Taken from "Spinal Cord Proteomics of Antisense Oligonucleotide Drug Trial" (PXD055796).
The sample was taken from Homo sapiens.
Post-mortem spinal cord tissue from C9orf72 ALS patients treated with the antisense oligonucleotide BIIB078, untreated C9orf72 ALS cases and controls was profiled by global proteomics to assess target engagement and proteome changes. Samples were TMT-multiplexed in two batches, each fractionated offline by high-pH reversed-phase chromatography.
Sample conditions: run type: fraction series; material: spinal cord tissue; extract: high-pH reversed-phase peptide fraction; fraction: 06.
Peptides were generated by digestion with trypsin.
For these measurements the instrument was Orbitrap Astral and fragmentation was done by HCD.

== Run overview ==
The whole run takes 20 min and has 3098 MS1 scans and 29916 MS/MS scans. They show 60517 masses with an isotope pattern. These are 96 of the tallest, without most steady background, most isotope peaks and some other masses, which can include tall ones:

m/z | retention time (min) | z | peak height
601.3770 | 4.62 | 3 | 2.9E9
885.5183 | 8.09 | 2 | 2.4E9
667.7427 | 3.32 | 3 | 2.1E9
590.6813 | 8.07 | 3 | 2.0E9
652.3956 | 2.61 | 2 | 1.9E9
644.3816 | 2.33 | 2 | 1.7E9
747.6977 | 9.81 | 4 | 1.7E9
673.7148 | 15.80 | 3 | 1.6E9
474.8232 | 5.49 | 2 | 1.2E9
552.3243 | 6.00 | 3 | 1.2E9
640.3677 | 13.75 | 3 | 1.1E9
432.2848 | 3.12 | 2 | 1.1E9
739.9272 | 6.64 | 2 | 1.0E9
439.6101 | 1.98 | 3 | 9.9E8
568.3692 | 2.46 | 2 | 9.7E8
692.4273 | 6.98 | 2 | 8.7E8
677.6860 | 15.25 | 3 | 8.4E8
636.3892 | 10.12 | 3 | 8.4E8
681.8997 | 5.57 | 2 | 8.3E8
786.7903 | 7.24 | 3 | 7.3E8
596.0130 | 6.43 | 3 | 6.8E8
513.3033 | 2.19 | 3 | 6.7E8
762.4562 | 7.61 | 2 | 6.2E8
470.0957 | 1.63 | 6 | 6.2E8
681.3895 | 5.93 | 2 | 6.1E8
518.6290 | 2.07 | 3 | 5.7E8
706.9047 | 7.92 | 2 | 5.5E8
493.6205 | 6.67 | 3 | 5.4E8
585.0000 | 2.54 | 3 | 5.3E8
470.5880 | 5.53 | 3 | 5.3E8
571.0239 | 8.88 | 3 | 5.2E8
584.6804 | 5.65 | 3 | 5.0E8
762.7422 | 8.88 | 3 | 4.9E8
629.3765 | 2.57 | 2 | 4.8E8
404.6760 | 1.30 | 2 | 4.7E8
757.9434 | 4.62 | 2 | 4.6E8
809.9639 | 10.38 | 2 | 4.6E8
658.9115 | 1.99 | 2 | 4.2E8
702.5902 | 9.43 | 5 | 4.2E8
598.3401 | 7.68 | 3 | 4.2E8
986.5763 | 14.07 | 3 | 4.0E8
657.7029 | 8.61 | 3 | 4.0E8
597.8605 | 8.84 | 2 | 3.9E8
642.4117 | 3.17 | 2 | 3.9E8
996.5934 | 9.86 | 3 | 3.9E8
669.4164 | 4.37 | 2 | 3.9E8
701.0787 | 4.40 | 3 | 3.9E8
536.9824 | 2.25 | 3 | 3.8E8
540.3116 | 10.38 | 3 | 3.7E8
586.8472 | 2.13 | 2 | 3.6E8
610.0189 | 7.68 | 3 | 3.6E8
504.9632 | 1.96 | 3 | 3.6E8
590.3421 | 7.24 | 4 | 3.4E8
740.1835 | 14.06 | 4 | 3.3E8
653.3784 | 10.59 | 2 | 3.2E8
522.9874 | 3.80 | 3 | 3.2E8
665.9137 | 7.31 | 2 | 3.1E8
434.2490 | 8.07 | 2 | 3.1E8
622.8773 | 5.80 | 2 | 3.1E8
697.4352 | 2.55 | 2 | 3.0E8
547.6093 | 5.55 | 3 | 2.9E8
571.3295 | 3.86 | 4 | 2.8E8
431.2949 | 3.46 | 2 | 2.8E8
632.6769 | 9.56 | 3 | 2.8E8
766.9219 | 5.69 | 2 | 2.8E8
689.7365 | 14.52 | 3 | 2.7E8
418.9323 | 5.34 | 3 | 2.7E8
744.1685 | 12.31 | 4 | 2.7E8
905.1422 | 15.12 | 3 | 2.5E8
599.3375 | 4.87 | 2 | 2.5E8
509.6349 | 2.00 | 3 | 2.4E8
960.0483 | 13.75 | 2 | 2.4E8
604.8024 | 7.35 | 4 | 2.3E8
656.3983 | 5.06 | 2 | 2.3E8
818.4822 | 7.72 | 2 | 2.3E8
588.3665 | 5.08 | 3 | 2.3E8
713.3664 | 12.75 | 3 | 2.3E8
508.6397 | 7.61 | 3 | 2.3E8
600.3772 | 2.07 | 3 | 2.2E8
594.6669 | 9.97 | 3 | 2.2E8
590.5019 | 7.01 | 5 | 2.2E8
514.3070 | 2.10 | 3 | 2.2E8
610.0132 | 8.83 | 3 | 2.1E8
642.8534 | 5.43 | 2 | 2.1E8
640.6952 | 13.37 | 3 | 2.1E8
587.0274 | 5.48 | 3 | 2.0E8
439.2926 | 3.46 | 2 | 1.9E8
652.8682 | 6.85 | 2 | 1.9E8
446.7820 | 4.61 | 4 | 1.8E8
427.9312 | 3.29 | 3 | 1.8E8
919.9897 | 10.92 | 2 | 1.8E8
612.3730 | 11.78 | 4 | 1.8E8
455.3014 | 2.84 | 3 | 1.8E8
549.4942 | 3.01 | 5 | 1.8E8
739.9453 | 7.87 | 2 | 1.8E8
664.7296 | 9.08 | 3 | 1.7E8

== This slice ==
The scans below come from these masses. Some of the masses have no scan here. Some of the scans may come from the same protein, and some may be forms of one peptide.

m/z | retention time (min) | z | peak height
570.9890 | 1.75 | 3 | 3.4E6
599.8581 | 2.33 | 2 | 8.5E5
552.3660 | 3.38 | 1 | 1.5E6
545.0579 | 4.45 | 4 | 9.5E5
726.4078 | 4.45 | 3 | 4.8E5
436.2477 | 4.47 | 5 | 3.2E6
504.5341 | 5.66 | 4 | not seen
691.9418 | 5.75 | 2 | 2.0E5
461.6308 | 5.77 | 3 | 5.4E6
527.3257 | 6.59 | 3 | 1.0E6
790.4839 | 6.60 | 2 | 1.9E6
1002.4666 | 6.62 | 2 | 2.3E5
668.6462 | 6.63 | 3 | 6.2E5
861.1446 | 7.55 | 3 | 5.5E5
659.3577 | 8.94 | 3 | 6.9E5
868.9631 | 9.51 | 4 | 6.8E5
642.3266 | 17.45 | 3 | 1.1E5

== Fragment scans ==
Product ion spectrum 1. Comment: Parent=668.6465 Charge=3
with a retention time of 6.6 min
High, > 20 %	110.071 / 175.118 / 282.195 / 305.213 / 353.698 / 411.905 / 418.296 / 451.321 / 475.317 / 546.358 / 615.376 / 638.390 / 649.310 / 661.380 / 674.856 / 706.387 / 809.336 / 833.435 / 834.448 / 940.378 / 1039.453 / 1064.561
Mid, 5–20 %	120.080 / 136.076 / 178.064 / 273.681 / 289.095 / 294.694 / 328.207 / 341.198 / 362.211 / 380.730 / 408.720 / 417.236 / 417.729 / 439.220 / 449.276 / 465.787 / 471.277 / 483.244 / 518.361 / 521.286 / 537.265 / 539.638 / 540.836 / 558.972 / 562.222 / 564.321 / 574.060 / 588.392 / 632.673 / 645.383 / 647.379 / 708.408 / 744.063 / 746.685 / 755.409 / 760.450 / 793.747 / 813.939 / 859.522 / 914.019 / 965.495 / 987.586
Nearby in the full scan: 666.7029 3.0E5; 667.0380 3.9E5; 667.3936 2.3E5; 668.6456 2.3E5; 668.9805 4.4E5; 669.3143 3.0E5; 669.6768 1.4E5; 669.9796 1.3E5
Possible peptides:
#1 [TMTpro]-LGAC[Carbamidomethyl]QMVMC[Carbamidomethyl]GTGMQR (0.99)
Source protein: Phosphatidylinositol 3,4,5-trisphosphate-dependent Rac exchanger 1 protein (PREX1, Q8TCU6)
Ions assigned:
546.358,b3
940.378,y8
834.448,b5
175.118,y1
1039.453,y9
809.336,y7
305.213,tag ion
475.317,b2
418.296,b1
706.387,b4
649.310,y6
1064.561,b7
289.095,int. GAC[Carbamidomethyl]
518.361,a3
965.495,b6

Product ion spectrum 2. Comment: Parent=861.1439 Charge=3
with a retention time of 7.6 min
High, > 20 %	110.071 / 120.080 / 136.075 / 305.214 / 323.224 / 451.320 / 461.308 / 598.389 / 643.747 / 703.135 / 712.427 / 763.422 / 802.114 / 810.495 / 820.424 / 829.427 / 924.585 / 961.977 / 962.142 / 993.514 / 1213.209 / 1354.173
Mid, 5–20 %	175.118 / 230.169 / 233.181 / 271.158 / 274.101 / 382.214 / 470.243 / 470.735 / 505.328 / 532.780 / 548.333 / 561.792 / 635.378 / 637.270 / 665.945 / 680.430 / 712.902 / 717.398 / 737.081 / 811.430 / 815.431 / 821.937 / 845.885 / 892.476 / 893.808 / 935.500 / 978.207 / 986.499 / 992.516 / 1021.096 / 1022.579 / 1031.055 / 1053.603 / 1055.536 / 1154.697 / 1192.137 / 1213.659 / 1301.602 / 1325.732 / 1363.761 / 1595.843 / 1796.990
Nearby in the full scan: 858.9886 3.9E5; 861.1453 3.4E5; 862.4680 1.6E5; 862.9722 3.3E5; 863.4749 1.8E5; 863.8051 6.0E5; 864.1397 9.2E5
Possible peptides:
#1 [TMTpro]-GVSSQETAGIGASAHLVNFK[TMTpro] (0.99)
Source protein: Nicotinamide phosphoribosyltransferase (NAMPT, P43490)
Ions assigned:
829.427,b15 2+
110.071,imm H
924.585,y5
451.320,y1
598.389,y2
712.427,y3
305.214,tag ion
461.308,b2
820.424,b15-H2O 2+
763.422,b5
993.514,b7
120.080,imm F
892.476,b6
548.333,b3
992.516,b18 2+
635.378,b4
935.500,b17 2+

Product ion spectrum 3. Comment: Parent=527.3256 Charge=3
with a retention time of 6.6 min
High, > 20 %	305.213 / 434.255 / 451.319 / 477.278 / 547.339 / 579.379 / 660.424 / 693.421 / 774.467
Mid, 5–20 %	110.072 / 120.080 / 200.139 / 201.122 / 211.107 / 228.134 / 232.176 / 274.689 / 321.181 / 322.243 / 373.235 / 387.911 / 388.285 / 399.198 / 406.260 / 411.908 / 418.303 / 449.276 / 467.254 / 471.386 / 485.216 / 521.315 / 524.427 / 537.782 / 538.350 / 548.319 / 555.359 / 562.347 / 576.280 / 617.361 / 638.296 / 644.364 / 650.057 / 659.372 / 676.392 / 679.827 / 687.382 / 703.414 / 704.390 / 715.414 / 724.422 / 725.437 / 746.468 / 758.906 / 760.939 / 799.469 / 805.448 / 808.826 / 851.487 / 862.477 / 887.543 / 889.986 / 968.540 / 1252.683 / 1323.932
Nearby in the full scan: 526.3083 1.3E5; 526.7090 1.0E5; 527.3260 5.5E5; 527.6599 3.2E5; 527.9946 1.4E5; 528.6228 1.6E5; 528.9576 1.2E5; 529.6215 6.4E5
Possible peptides:
#1 [TMTpro]-EILNINQK[TMTpro] (0.99)
Source protein: Complement C2 (C2, P06681)
Ions assigned:
774.467,b4
660.424,b3
451.319,y1
547.339,b2
693.421,y3
434.255,b1
579.379,y2
305.213,tag ion
562.347,y2-NH3
887.543,b5
521.315,parent-H2O 3+
676.392,y3-NH3
746.468,a4
406.260,a1
228.134,int. LN
200.139,int. LN-CO

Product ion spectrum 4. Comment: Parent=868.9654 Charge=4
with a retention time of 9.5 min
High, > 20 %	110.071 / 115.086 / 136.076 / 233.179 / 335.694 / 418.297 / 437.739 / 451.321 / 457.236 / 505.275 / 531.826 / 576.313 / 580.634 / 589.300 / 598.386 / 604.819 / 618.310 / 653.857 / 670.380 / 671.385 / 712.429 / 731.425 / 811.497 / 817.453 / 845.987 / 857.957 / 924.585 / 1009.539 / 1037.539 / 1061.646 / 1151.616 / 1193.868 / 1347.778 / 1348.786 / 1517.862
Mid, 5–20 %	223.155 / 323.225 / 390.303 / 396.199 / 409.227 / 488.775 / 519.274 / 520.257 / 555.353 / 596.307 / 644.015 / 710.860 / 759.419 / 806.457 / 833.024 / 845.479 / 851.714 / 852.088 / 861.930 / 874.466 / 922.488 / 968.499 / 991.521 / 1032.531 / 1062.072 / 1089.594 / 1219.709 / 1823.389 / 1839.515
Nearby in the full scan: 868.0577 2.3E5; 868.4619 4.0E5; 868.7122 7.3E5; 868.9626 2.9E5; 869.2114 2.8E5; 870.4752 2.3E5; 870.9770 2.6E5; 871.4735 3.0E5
Possible peptides:
#1 [TMTpro]-LHDFGYRGVSSQETAGIGASAHLVNFK[TMTpro] via the M+3 peak (0.85)
#2 [TMTpro]-LHDFGYRGVSSQ[Deamidated]ETAGIGASAHLVNFK[TMTpro] via the M+2 peak (0.15)
Deamidation and a 13C precursor both add about 1 Da.
Source protein: Nicotinamide phosphoribosyltransferase (NAMPT, P43490)
Ions assigned (first sequence):
437.739,b5 2+
811.497,y4
451.321,y1
335.694,b3 2+
418.297,b1
712.429,y3
110.071,imm H
598.386,y2
136.076,imm Y
1009.539,a6
1037.539,b6
671.385,b3 iso1
817.453,b4
924.585,y5
670.380,b3
845.987,y14 2+ iso1
1061.646,y6
1517.862,y12
1348.786,y10 iso1
1347.778,y10
845.479,y14 2+
1219.709,y8
968.499,b15-NH3 2+
555.353,b2
390.303,a1
874.466,b5
519.274,b6 2+
409.227,b4 2+

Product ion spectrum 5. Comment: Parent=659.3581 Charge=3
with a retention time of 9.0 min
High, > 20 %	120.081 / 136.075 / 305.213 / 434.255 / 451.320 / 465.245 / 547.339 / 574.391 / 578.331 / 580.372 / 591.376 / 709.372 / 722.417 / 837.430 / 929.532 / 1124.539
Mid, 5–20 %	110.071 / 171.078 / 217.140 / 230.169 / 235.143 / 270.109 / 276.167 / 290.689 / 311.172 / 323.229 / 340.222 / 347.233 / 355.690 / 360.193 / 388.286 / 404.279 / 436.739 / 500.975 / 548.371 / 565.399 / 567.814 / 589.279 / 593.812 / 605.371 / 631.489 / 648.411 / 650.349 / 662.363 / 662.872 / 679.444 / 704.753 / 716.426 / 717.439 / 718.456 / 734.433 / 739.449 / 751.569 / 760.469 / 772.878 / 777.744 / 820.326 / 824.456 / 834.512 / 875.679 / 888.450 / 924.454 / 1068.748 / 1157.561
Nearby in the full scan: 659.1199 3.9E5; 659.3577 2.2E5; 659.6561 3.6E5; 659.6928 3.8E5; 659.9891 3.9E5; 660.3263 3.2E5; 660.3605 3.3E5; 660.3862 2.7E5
Possible peptides:
#1 [TMTpro]-C[Carbamidomethyl]IMQATDIMRK[TMTpro] via the M+1 peak (0.85)
#2 none of these (0.15)
Source protein: Phosphatidylinositol 3,4,5-trisphosphate-dependent Rac exchanger 1 protein (PREX1, Q8TCU6)
Ions assigned:
451.320,y1
578.331,b2
1124.539,b7
837.430,b4
465.245,b1
305.213,tag ion
709.372,b3
834.512,y4-NH3

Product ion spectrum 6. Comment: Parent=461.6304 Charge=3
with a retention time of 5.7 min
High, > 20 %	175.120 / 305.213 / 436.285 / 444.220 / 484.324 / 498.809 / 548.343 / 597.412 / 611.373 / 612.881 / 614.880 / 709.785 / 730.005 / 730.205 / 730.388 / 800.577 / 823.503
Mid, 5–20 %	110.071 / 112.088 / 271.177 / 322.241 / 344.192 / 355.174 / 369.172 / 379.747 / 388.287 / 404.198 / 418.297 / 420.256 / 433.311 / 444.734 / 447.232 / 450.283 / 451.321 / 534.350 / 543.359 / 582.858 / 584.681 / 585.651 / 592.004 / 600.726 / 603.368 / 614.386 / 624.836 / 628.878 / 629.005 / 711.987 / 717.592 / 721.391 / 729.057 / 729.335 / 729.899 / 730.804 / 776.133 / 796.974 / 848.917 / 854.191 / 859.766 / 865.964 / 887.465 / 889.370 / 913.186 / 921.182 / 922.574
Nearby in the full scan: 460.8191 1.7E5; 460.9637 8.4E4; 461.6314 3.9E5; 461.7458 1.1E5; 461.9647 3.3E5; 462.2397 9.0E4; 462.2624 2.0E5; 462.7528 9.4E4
Possible peptides:
#1 [TMTpro]-RVPELPVIR (0.99)
Source protein: Lipid droplet-associated hydrolase (LDAH, Q9H6V9)
Ions assigned:
175.120,y1
548.343,b7 2+
498.809,b6 2+
484.324,y4
305.213,tag ion
823.503,y7
597.412,y5
543.359,b2-NH3
922.574,y8
112.088,imm R-NH3
271.177,y2-NH3
450.283,b5 2+

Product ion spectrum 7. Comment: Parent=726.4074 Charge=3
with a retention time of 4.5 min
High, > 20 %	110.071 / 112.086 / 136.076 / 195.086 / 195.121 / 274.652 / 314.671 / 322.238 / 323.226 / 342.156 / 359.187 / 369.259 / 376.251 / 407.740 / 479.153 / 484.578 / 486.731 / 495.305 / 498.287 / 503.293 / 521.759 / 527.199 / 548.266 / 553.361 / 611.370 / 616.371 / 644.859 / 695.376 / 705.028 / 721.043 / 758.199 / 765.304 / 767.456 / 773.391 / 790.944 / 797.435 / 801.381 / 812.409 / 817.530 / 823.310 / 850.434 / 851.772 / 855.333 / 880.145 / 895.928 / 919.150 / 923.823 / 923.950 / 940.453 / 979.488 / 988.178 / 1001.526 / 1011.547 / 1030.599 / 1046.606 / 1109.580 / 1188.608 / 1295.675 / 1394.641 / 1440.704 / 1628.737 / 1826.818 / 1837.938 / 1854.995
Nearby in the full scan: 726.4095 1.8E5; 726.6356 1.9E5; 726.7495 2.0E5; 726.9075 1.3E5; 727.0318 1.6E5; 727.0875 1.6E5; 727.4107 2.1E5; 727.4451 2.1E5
Possible peptides:
#1 [TMTpro]-K[TMTpro]HDIELYMHLNR (0.80)
#2 none of these (0.20)
Source protein: TBC1 domain family member 5 (TBC1D5, Q92609), if the peptide is right
Ions assigned:
110.071,imm H
495.305,b3 2+
136.076,imm Y
616.371,b5 2+
369.259,b1 2+
1188.608,y9
1440.704,y11
112.086,imm R-NH3

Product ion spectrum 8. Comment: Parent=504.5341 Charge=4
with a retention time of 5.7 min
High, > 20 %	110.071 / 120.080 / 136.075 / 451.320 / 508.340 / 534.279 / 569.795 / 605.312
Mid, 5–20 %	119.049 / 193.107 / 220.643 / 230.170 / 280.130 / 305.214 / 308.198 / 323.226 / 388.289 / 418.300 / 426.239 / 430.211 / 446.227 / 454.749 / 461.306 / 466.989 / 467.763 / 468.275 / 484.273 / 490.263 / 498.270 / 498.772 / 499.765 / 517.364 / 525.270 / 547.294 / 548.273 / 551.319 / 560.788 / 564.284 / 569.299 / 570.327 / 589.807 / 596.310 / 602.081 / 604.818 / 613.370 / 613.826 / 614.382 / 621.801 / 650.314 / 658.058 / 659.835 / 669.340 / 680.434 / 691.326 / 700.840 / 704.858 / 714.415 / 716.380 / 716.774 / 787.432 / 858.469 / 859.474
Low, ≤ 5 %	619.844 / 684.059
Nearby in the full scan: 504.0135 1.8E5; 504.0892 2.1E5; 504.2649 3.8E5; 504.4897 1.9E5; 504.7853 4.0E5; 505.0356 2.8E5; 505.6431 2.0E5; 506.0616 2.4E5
Possible peptides:
#1 [TMTpro]-VYFHTDAAQAVGK[TMTpro] (0.98)
Source protein: Cysteine desulfurase (NFS1, Q9Y697)
Ions assigned:
451.320,y1
136.075,imm Y
508.340,y2
110.071,imm H
534.279,b6 2+
569.795,b7 2+
605.312,b8 2+
120.080,imm F
305.214,tag ion
704.858,b10 2+
669.340,b9 2+
596.310,b8-H2O 2+
426.239,b4 2+
560.788,b7-H2O 2+
716.380,y11-NH3 2+
714.415,b3
525.270,b6-H2O 2+
467.763,b5-H2O 2+

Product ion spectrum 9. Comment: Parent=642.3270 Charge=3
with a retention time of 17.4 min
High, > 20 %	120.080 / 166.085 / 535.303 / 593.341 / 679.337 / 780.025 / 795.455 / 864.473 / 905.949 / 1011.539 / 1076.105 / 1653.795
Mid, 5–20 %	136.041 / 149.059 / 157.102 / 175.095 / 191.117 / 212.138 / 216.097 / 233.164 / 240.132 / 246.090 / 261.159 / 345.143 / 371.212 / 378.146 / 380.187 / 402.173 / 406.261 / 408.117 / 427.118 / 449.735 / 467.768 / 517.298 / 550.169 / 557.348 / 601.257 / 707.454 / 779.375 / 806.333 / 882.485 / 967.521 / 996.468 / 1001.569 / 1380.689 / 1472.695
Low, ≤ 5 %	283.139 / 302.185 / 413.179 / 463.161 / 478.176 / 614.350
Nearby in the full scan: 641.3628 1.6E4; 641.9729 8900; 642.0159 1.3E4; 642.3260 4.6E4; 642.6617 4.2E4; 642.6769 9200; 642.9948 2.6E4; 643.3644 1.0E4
Possible peptides: no confident match

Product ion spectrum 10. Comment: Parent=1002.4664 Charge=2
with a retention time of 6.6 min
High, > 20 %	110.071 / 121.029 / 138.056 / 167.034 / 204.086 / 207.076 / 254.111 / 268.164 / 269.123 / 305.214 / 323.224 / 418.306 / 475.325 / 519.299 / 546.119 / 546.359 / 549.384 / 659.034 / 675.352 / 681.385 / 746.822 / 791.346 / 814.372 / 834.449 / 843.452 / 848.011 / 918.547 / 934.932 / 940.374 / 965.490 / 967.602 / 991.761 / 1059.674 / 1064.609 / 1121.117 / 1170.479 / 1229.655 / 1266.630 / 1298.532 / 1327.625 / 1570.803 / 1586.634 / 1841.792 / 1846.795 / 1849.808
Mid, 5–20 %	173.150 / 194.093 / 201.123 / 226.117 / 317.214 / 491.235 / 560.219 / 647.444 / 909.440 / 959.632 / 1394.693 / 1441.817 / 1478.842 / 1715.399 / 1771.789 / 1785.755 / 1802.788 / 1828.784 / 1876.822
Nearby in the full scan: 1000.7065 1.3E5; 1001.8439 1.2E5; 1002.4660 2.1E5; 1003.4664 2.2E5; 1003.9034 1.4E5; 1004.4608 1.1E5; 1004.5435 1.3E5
Same neutral mass as scan 1, in a different charge state and at about the same time. Recurring here: scan 1's b1, b2, b3, b5, b6 and y8.
Possible peptides:
#1 [TMTpro]-LGAC[Carbamidomethyl]QMVMC[Carbamidomethyl]GTGMQR (0.99)
Source protein: Phosphatidylinositol 3,4,5-trisphosphate-dependent Rac exchanger 1 protein (PREX1, Q8TCU6)
Ions assigned:
834.449,b5
940.374,y8
965.490,b6
1586.634,y14
305.214,tag ion
475.325,b2
418.306,b1
546.359,b3
1298.532,y11
1170.479,y10
491.235,y4

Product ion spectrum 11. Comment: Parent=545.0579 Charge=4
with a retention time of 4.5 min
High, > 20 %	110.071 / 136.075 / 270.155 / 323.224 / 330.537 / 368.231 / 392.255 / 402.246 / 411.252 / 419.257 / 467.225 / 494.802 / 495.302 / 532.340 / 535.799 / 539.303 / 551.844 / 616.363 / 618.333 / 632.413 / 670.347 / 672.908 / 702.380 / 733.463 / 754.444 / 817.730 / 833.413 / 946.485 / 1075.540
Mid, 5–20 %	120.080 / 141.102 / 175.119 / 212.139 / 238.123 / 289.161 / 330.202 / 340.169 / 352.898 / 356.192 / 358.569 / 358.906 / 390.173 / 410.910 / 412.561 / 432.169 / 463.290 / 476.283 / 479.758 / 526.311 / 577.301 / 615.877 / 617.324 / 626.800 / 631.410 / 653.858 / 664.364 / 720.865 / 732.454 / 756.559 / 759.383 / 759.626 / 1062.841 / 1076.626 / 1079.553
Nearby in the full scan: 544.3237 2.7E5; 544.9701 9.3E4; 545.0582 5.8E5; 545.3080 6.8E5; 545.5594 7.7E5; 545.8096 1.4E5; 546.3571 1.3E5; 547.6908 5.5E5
Possible peptides:
#1 [TMTpro]-K[TMTpro]HDIELYMHLNR (0.99)
Source protein: TBC1 domain family member 5 (TBC1D5, Q92609)
Ions assigned:
616.363,b5 2+
495.302,b3 2+
539.303,y4
136.075,imm Y
110.071,imm H
402.246,y3
270.155,y4 2+
833.413,y6
670.347,y5
672.908,b6 2+
946.485,y7
551.844,b4 2+
368.231,b4 3+
330.537,b3 3+
754.444,b7 2+
411.252,b5 3+
1075.540,y8
175.119,y1
289.161,y2
720.865,y11 2+
432.169,int. YMH

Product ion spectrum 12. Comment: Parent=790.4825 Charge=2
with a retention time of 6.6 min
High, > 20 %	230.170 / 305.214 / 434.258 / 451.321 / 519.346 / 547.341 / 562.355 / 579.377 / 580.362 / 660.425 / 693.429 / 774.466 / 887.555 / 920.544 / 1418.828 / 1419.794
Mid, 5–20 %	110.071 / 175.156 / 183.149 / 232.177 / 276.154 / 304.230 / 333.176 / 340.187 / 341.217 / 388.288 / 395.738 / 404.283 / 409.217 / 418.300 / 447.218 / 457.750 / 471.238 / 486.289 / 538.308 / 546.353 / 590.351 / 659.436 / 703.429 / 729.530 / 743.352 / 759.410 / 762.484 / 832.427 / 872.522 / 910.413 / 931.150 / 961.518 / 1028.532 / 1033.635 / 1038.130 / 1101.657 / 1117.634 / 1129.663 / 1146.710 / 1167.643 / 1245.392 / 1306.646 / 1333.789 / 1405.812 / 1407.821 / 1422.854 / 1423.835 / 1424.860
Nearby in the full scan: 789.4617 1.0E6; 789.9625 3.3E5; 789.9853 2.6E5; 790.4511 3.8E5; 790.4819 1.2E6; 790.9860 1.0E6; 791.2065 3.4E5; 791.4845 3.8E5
The same neutral mass as scan 3, at another charge and at about the same time. The peaks in common include that scan's b1, b2, b3, b4, b5, y1, y2 and y3.
Possible peptides:
#1 [TMTpro]-EILNINQK[TMTpro] (0.99)
Source protein: Complement C2 (C2, P06681)
Ions assigned:
451.321,y1
434.258,b1
547.341,b2
774.466,b4
305.214,tag ion
693.429,y3
519.346,a2
660.425,b3
887.555,b5
920.544,y5
562.355,y2-NH3
579.377,y2
1129.663,b7
1146.710,y7
1033.635,y6
1101.657,a7
341.217,int. ILN

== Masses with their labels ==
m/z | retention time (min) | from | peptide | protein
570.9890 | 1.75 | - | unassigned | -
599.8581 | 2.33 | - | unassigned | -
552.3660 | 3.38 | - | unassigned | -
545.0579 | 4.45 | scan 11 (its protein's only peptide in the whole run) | [TMTpro]-K[TMTpro]HDIELYMHLNR | TBC1D5 (rests on one peptide)
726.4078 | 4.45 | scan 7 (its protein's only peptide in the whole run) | [TMTpro]-K[TMTpro]HDIELYMHLNR (uncertain) | TBC1D5, if the peptide is right (rests on one peptide)
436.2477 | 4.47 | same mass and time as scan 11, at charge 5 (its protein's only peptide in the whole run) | [TMTpro]-K[TMTpro]HDIELYMHLNR | TBC1D5 (rests on one peptide)
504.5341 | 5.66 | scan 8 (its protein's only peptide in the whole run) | [TMTpro]-VYFHTDAAQAVGK[TMTpro] | NFS1 (rests on one peptide)
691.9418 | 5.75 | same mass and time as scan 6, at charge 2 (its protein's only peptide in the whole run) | [TMTpro]-RVPELPVIR | LDAH (rests on one peptide)
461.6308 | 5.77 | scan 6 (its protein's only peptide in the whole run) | [TMTpro]-RVPELPVIR | LDAH (rests on one peptide)
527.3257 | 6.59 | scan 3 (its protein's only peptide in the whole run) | [TMTpro]-EILNINQK[TMTpro] | C2 (rests on one peptide)
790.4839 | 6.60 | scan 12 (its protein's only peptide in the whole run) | [TMTpro]-EILNINQK[TMTpro] | C2 (rests on one peptide)
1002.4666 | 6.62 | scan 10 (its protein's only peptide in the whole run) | [TMTpro]-LGAC[Carbamidomethyl]QMVMC[Carbamidomethyl]GTGMQR | PREX1 (rests on one peptide)
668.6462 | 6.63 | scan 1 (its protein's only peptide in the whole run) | [TMTpro]-LGAC[Carbamidomethyl]QMVMC[Carbamidomethyl]GTGMQR | PREX1 (rests on one peptide)
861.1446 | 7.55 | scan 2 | [TMTpro]-GVSSQETAGIGASAHLVNFK[TMTpro] | NAMPT
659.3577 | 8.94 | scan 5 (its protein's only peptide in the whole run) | [TMTpro]-C[Carbamidomethyl]IMQATDIMRK[TMTpro] via the M+1 peak | PREX1 (rests on one peptide)
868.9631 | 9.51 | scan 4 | [TMTpro]-LHDFGYRGVSSQETAGIGASAHLVNFK[TMTpro] via the M+3 peak | NAMPT
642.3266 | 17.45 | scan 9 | unassigned | -

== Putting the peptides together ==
- Scans 1, 5 and 10: 2 peptides of Phosphatidylinositol 3,4,5-trisphosphate-dependent Rac exchanger 1 protein (PREX1, Q8TCU6). These scans cover residues 1575-1589 and 1612-1622 of its 1659 residues.
- Scans 2 and 4: 2 peptides of Nicotinamide phosphoribosyltransferase (NAMPT, P43490). These scans cover residues 190-216 of its 491 residues.